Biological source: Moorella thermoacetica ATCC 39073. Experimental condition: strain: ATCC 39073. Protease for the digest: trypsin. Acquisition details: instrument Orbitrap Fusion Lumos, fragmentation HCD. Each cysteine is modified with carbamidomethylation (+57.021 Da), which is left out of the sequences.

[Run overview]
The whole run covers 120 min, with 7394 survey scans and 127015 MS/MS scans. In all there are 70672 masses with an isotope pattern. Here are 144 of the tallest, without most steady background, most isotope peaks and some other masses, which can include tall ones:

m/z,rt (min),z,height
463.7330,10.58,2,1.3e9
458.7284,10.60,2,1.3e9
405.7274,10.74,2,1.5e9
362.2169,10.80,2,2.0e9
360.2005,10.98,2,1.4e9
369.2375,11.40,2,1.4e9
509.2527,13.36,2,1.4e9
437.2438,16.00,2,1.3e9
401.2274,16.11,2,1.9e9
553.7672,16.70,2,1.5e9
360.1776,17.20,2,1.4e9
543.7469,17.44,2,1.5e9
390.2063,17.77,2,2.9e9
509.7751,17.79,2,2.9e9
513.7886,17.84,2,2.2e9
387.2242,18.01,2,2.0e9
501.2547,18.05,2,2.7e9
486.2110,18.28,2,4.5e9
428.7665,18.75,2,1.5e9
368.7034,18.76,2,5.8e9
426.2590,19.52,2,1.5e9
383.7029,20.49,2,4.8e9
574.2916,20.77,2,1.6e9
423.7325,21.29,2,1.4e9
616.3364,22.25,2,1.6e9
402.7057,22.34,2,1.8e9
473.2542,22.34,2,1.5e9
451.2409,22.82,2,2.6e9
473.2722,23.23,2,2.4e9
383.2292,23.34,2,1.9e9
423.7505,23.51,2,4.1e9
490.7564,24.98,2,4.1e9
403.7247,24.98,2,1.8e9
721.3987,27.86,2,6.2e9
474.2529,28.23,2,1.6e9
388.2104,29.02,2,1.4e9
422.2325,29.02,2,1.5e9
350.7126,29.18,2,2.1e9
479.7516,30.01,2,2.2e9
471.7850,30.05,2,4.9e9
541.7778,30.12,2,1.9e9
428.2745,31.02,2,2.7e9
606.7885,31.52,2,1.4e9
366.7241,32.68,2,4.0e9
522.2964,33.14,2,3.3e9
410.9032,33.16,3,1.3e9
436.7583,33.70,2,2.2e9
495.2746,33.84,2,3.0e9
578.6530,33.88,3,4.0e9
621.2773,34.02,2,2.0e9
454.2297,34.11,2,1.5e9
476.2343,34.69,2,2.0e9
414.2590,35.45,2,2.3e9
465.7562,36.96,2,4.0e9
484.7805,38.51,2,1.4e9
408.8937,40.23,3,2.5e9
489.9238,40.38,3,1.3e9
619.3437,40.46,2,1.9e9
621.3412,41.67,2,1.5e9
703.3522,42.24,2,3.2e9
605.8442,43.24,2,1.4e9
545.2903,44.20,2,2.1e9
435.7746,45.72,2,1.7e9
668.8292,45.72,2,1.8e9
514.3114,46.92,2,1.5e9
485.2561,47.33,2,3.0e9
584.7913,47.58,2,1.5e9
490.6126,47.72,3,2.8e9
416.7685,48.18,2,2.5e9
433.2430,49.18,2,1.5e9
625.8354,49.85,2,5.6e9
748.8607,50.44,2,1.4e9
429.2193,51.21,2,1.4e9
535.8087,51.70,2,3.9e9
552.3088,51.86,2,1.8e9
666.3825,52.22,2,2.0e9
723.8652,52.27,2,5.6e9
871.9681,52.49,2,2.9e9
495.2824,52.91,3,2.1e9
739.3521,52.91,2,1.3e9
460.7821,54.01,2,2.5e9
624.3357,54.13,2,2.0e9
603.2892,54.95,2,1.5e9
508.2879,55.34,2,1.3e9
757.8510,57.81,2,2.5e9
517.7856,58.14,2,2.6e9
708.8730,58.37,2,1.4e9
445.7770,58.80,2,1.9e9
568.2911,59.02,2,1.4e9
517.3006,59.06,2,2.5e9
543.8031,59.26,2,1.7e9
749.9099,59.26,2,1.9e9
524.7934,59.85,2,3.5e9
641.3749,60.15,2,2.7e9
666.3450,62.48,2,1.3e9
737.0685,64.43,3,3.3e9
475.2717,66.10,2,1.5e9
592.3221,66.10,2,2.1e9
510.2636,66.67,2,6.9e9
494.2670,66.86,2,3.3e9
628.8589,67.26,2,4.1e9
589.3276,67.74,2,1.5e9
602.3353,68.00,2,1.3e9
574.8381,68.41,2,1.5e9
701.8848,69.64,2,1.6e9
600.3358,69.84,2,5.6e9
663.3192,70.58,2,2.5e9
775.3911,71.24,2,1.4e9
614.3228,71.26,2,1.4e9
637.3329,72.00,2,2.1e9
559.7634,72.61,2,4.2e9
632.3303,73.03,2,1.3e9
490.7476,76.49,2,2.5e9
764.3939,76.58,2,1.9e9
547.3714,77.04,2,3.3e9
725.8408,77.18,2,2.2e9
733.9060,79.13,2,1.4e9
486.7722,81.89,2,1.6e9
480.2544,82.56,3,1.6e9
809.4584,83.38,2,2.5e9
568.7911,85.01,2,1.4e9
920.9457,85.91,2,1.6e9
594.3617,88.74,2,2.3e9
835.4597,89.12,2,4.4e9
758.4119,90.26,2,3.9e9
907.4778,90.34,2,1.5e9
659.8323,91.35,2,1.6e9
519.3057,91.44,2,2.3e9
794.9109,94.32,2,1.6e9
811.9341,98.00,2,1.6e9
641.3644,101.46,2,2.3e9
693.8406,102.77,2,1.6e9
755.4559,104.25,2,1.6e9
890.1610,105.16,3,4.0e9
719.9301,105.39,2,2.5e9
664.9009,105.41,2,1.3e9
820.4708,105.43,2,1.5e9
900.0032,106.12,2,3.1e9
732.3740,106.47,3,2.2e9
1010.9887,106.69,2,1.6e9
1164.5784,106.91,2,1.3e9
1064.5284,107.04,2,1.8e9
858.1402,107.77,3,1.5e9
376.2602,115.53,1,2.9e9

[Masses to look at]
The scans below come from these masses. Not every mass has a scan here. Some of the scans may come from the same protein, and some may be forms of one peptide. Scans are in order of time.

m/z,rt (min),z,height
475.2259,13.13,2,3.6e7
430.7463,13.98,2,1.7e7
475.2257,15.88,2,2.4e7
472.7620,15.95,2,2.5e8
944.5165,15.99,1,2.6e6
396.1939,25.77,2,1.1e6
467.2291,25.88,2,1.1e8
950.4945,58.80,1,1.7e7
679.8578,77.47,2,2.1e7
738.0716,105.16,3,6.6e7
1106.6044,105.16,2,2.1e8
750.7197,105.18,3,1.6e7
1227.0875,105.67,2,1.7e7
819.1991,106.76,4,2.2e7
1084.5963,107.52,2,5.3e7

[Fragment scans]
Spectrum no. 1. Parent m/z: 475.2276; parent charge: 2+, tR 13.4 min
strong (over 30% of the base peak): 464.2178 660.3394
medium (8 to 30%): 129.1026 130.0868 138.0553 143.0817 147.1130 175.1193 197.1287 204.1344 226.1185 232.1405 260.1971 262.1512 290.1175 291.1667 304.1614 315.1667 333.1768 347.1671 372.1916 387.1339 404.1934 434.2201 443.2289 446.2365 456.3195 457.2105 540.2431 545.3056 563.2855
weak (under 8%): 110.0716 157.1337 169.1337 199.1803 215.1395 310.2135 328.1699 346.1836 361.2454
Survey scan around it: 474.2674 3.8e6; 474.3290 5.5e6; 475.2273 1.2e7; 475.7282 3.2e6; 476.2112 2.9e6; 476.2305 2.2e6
Annotation: 660.3394 (y6); 464.2178 (y4); 204.1344 (y2); 129.1026 (y1-H2O); 147.1130 (y1); 457.2105 (int(PVME)); 372.1916 (y7-CH4SO^2); 143.0817 (b2); 333.1768 (y3); 443.2289 (parent-CH4SO^2); 315.1667 (y3-H2O); 130.0868 (y1-NH3); 563.2855 (y5); 290.1175 (b3); 226.1185 (b3-CH4SO); 404.1934 (y7^2); 328.1699 (int(PVM))
Potential peptides:
1. AAM(+15.99)PVMEGK (very high, 99%)
Protein: Malate dehydrogenase (Oxaloacetate decarboxylating) (Moth_0401, Q2RLF4)

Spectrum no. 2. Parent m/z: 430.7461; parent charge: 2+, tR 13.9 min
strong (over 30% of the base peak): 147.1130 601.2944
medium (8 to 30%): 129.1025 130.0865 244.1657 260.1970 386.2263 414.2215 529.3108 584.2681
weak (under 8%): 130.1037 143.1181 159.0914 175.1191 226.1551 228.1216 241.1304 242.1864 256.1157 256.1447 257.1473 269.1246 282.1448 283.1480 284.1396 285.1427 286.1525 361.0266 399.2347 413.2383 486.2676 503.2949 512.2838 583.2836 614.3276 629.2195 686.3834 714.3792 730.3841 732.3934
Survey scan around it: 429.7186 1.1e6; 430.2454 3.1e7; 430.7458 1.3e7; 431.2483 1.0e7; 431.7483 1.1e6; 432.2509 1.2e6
Annotation: 601.2944 (b5); 147.1130 (y1); 260.1970 (y2); 129.1025 (y1-H2O); 130.0865 (y1-NH3); 584.2681 (b5-NH3); 714.3792 (b6); 242.1864 (y2-H2O); 486.2676 (b4); 583.2836 (b5-H2O); 269.1246 (b2-NH3); 399.2347 (b3); 286.1525 (b2); 686.3834 (a6)
Potential peptides:
1. RELSDLK (very high, 99%)
Protein: Malate dehydrogenase (Oxaloacetate decarboxylating) (Moth_0401, Q2RLF4)

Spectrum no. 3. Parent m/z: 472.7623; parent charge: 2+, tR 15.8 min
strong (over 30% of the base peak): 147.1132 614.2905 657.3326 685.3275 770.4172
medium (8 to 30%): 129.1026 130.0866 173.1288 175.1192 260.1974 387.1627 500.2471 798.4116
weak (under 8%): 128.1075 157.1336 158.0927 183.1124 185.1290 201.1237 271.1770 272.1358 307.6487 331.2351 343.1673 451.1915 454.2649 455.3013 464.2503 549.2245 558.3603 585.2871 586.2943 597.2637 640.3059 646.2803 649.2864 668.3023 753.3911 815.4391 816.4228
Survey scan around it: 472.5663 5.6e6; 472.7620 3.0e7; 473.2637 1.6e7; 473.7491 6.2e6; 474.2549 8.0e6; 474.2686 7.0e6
Annotation: 685.3275 (b6); 614.2905 (b5); 657.3326 (a6); 147.1132 (y1); 770.4172 (a7); 130.0866 (y1-NH3); 129.1026 (y1-H2O); 387.1627 (b3); 798.4116 (b7); 500.2471 (b4); 260.1974 (y2); 668.3023 (b6-NH3); 307.6487 (b5^2); 597.2637 (b5-NH3); 343.1673 (b6^2); 586.2943 (a5); 464.2503 (parent-NH3^2); 185.1290 (int(AI)); 157.1336 (int(AI-CO)); 272.1358 (b2); 331.2351 (y3); 558.3603 (y5)
Potential peptides:
1. RDDLNAIK (very high, 99%)
Protein: Malate dehydrogenase (Oxaloacetate decarboxylating) (Moth_0401, Q2RLF4)

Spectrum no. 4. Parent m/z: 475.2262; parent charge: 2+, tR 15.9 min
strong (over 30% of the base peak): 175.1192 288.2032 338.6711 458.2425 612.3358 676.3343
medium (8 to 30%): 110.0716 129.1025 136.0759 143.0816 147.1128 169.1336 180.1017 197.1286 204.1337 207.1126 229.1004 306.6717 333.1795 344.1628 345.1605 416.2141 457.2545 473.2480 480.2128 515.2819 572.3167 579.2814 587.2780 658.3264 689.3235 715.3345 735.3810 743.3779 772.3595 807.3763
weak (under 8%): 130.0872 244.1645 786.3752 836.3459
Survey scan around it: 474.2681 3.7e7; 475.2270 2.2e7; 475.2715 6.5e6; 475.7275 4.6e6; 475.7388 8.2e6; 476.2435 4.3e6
The same precursor as scan 1, but 2 min later. A modification may sit on another residue here, which would move the fragments between the two sites. The peaks in common include scan 1's b2, y1, y2 and y3.
Annotation: 676.3343 (y6); 612.3358 (y6-CH4SO); 338.6711 (y6^2); 480.2128 (y4); 344.1628 (int(PVM(+15.99))); 416.2141 (y4-CH4SO); 143.0816 (b2); 579.2814 (y5); 129.1025 (y1-H2O); 743.3779 (y7-CH4SO); 147.1128 (y1); 204.1337 (y2); 306.6717 (y6-CH4SO^2); 515.2819 (y5-CH4SO); 807.3763 (y7); 333.1795 (y3); 658.3264 (y6-H2O); 130.0872 (y1-NH3)
Potential peptides:
1. AAMPVM(+15.99)EGK (very high, 99%)
Protein: Malate dehydrogenase (Oxaloacetate decarboxylating) (Moth_0401, Q2RLF4)

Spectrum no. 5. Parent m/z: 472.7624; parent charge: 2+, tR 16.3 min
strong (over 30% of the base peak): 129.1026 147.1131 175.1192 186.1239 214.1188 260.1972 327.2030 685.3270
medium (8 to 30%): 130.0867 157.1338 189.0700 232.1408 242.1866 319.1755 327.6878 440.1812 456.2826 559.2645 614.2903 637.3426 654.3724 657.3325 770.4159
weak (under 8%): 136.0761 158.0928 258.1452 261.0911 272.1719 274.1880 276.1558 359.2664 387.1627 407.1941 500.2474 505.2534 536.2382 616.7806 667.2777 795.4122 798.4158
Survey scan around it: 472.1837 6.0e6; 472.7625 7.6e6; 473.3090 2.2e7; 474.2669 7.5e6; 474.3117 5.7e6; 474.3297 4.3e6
Same precursor as scan 3. Shared peaks include that scan's b3, b4, b5, b6, b7, y1 and y2.
Annotation: 260.1972 (y2); 147.1131 (y1); 129.1026 (y1-H2O); 685.3270 (b6); 614.2903 (b5); 130.0867 (y1-NH3); 657.3325 (a6); 770.4159 (a7); 242.1866 (y2-H2O); 387.1627 (b3); 798.4158 (b7); 500.2474 (b4)
Potential peptides:
1. RDDLNAIK (very high, 99%)
Protein: Malate dehydrogenase (Oxaloacetate decarboxylating) (Moth_0401, Q2RLF4)

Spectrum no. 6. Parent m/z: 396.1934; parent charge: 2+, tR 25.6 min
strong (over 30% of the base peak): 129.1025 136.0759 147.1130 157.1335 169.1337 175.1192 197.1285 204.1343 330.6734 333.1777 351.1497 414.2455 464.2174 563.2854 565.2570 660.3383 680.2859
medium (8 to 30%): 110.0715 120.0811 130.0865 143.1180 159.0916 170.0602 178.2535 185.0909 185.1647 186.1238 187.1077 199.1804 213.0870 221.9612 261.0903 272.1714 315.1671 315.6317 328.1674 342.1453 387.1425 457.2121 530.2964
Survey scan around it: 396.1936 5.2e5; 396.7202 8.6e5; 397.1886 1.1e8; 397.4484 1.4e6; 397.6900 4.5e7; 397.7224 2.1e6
Relative to scan 4, the neutral mass is about 158.07 Da lighter. Recurring here: that scan's y1, y2 and y3.
Annotation: 464.2174 (y4); 660.3383 (y6); 563.2854 (y5); 330.6734 (y6^2); 169.1337 (int(PV-CO)); 204.1343 (y2); 197.1285 (int(PV)); 129.1025 (y1-H2O); 333.1777 (y3); 147.1130 (y1); 315.1671 (y3-H2O); 328.1674 (b3); 130.0865 (y1-NH3); 457.2121 (int(PVME)); 186.1238 (y2-H2O); 187.1077 (y2-NH3); 261.0903 (int(ME))
Potential peptides:
1. MPVMEGK (very high, 99%)
Protein: Malate dehydrogenase (Oxaloacetate decarboxylating) (Moth_0401, Q2RLF4)

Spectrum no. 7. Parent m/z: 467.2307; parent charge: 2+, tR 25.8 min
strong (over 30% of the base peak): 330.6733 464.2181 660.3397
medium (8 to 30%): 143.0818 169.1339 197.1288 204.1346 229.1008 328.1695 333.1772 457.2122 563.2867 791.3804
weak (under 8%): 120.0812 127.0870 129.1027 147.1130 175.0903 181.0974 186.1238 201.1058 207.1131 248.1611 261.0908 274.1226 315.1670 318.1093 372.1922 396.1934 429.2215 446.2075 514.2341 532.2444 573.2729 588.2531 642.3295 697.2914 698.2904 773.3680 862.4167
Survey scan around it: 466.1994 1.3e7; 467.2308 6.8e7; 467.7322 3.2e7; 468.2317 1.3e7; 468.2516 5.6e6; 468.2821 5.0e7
Relative to scan 4, the neutral mass is about 15.99 Da lighter. Recurring here: scan 4's b2, y1, y2 and y3. Moved by the same mass, divided by the ion's charge: scan 4's y4 to 464.2181, y5 to 563.2867, y6 to 660.3397, y6^2 to 330.6733, y7 to 791.3804.
Annotation: 660.3397 (y6); 330.6733 (y6^2); 464.2181 (y4); 563.2867 (y5); 457.2122 (int(PVME)); 791.3804 (y7); 204.1346 (y2); 333.1772 (y3); 197.1288 (int(PV)); 169.1339 (int(PV-CO)); 143.0818 (b2); 328.1695 (int(MPV)); 229.1008 (int(MP)); 315.1670 (y3-H2O); 396.1934 (y7^2); 642.3295 (y6-H2O); 261.0908 (int(ME)); 514.2341 (int(PVMEG)); 129.1027 (y1-H2O); 201.1058 (int(MP-CO)); 862.4167 (y8); 186.1238 (y2-H2O); 274.1226 (b3); 147.1130 (y1); 446.2075 (y4-H2O); 773.3680 (y7-H2O)
Potential peptides:
1. AAMPVMEGK (very high, 99%)
Protein: Malate dehydrogenase (Oxaloacetate decarboxylating) (Moth_0401, Q2RLF4)

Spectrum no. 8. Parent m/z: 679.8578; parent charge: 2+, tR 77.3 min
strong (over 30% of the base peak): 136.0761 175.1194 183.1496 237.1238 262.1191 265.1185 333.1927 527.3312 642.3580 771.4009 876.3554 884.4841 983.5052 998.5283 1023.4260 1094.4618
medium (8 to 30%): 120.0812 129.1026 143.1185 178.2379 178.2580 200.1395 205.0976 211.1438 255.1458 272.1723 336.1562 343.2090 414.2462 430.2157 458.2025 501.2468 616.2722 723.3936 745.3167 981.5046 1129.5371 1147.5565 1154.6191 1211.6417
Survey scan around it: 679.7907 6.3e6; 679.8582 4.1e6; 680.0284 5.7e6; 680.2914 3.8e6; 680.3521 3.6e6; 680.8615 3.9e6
Annotation: 998.5283 (y9); 771.4009 (y7); 262.1191 (b3); 884.4841 (y8); 642.3580 (y6); 527.3312 (y5); 175.1194 (y1); 120.0812 (imm. F); 414.2462 (y4); 272.1723 (y2); 205.0976 (b2); 981.5046 (y9-NH3); 458.2025 (b5-NH3); 343.2090 (y3); 1211.6417 (y12); 255.1458 (y2-NH3); 1154.6191 (y11)
Potential peptides:
1. FGGVNLEDIAAPR (very high, 99%)
Protein: Malate dehydrogenase (Oxaloacetate decarboxylating) (Moth_0401, Q2RLF4)

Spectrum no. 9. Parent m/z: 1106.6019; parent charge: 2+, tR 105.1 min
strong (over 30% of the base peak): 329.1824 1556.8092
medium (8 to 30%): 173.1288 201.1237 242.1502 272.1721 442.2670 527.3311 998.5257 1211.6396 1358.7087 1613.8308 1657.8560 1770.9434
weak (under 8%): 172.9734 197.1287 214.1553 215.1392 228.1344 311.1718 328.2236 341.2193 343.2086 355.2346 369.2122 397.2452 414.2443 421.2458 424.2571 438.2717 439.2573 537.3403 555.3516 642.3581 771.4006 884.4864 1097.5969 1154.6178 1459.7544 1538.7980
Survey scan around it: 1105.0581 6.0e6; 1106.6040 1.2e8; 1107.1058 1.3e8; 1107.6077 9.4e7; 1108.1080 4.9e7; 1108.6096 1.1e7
Against scan 8, the neutral mass is about 853.49 Da heavier. The peaks in common include that scan's y4, y5, y6, y7, y8, y9, y11 and y12.
Annotation: 1556.8092 (y15); 329.1824 (b3); 1657.8560 (y16); 527.3311 (y5); 1211.6396 (y12); 442.2670 (b4); 272.1721 (y2); 1770.9434 (y17); 173.1288 (a2); 201.1237 (b2); 242.1502 (int(QL)); 1358.7087 (y13); 998.5257 (y9); 1154.6178 (y11); 642.3581 (y6); 1459.7544 (y14); 214.1553 (int(QL-CO)); 414.2443 (y4); 343.2086 (y3); 355.2346 (int(QLL)); 228.1344 (int(VQ)); 424.2571 (b4-H2O); 1538.7980 (y15-H2O); 537.3403 (b5-H2O); 771.4006 (y7); 311.1718 (b3-H2O); 341.2193 (int(VQL)); 555.3516 (b5); 328.2236 (int(LLT)); 215.1392 (int(LT)); 884.4864 (y8); 1097.5969 (y10); 197.1287 (int(LT-H2O))
Potential peptides:
1. TVQLLTPTFGGVNLEDIAAPR (very high, 99%)
Protein: Malate dehydrogenase (Oxaloacetate decarboxylating) (Moth_0401, Q2RLF4)

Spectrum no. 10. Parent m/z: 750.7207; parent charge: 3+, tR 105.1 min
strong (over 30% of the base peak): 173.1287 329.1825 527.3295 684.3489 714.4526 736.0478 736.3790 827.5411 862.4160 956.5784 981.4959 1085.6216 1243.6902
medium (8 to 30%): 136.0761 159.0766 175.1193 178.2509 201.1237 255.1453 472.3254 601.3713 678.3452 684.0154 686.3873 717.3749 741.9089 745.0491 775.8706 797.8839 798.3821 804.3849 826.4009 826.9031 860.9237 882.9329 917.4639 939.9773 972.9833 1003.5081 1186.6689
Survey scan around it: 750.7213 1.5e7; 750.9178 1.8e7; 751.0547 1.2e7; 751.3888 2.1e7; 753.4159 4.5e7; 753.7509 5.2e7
Annotation: 173.1287 (a2); 527.3295 (y5); 684.3489 (y19^3 iso1); 329.1825 (b3); 201.1237 (b2); 175.1193 (y1); 255.1453 (y2-NH3); 798.3821 (y15^2 iso1); 745.0491 (parent-NH3^3); 684.0154 (y19^3); 797.8839 (y15^2)
Potential peptides:
1. TVQLLTPTFGGVNLEDIAAPR, carrying a calcium ion in place of two protons (+37.947 Da) at an undetermined site (low, 40%)
Protein: Malate dehydrogenase (Oxaloacetate decarboxylating) (Moth_0401, Q2RLF4), if the peptide is right

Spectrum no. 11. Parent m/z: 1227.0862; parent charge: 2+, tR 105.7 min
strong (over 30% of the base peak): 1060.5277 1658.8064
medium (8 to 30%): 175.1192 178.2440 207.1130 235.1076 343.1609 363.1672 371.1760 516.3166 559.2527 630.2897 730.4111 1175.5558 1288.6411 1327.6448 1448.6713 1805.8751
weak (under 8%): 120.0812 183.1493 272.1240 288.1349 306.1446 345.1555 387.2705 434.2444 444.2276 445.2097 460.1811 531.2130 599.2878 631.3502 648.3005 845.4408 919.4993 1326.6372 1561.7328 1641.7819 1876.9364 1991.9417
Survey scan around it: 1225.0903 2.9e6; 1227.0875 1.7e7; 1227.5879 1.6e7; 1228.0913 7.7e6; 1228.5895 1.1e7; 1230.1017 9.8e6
Annotation: 1658.8064 (y14); 1060.5277 (y9); 516.3166 (y4); 1448.6713 (y12); 730.4111 (y6); 1175.5558 (y10); 1805.8751 (y15); 1288.6411 (y11); 343.1609 (int(QDV)); 175.1192 (y1); 559.2527 (b6-H2O); 207.1130 (a2); 235.1076 (b2); 630.2897 (b7-H2O); 363.1672 (b4); 371.1760 (int(PIC)); 345.1555 (b4-H2O); 845.4408 (y7); 306.1446 (b3); 444.2276 (b5-H2O); 288.1349 (b3-H2O); 120.0812 (imm. F); 1991.9417 (y17); 387.2705 (y3); 648.3005 (b7); 272.1240 (int(GVD)); 599.2878 (int(PICID)); 1641.7819 (y14-NH3)
Potential peptides:
1. SFAGVDAFPICIDSQDVDEIVR (very high, 99%)
Protein: Malate dehydrogenase (Oxaloacetate decarboxylating) (Moth_0401, Q2RLF4)

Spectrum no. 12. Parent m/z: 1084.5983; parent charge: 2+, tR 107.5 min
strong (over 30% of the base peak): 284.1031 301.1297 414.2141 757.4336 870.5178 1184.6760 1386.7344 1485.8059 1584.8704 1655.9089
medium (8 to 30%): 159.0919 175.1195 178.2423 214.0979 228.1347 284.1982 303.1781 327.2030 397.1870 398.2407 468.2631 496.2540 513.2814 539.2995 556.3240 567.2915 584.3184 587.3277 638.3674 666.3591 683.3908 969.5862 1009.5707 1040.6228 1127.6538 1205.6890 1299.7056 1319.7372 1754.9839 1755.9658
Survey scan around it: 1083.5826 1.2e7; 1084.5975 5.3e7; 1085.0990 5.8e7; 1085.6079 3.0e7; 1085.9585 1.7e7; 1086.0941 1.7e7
Annotation: 1386.7344 (y15); 301.1297 (b2); 1184.6760 (y13); 1485.8059 (y16); 414.2141 (b3); 1655.9089 (y18); 1584.8704 (y17); 757.4336 (y8); 870.5178 (y9); 284.1031 (b2-NH3); 1299.7056 (y14); 159.0919 (imm. W); 587.3277 (y6); 398.2407 (int(NLVA)); 584.3184 (b5); 969.5862 (y10); 683.3908 (b6); 1040.6228 (y11); 513.2814 (b4); 327.2030 (int(NLV)); 567.2915 (b5-NH3); 175.1195 (y1); 666.3591 (b6-NH3); 1754.9839 (y19); 1127.6538 (y12); 303.1781 (y3); 284.1982 (int(LVA)); 397.1870 (b3-NH3); 228.1347 (int(NL)); 556.3240 (a5); 496.2540 (b4-NH3)
Potential peptides:
1. WNLVAVVSDGSAVLGLGNIGAR (very high, 99%)
Protein: Malate dehydrogenase (Oxaloacetate decarboxylating) (Moth_0401, Q2RLF4)

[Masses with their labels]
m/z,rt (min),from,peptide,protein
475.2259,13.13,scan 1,AAM(+15.99)PVMEGK,Malate dehydrogenase (Oxaloacetate decarboxylating) (Q2RLF4)
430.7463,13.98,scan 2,RELSDLK,Malate dehydrogenase (Oxaloacetate decarboxylating) (Q2RLF4)
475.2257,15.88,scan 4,AAMPVM(+15.99)EGK,Malate dehydrogenase (Oxaloacetate decarboxylating) (Q2RLF4)
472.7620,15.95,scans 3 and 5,RDDLNAIK,Malate dehydrogenase (Oxaloacetate decarboxylating) (Q2RLF4)
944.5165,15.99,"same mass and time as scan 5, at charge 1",RDDLNAIK,Malate dehydrogenase (Oxaloacetate decarboxylating) (Q2RLF4)
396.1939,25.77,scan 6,MPVMEGK,Malate dehydrogenase (Oxaloacetate decarboxylating) (Q2RLF4)
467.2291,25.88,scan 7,AAMPVMEGK,Malate dehydrogenase (Oxaloacetate decarboxylating) (Q2RLF4)
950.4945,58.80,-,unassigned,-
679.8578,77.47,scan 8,FGGVNLEDIAAPR,Malate dehydrogenase (Oxaloacetate decarboxylating) (Q2RLF4)
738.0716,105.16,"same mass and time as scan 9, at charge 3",TVQLLTPTFGGVNLEDIAAPR,Malate dehydrogenase (Oxaloacetate decarboxylating) (Q2RLF4)
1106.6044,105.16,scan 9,TVQLLTPTFGGVNLEDIAAPR,Malate dehydrogenase (Oxaloacetate decarboxylating) (Q2RLF4)
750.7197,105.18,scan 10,TVQLLTPTFGGVNLEDIAAPR with a calcium ion in place of two protons (+37.947 Da); the site is not settled (only a guess),"Malate dehydrogenase (Oxaloacetate decarboxylating) (Q2RLF4), if the peptide is right"
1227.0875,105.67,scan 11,SFAGVDAFPICIDSQDVDEIVR,Malate dehydrogenase (Oxaloacetate decarboxylating) (Q2RLF4)
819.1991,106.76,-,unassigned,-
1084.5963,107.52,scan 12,WNLVAVVSDGSAVLGLGNIGAR,Malate dehydrogenase (Oxaloacetate decarboxylating) (Q2RLF4)

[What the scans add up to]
- Scans 1, 2, 3, 4, 5, 6, 7, 8, 9, 11 and 12: 8 peptides of Malate dehydrogenase (Oxaloacetate decarboxylating) (Moth_0401, Q2RLF4). These scans cover residues 61-91, 97-139, 180-186 and 224-231 of its 407 residues. Scan 10 may belong here too.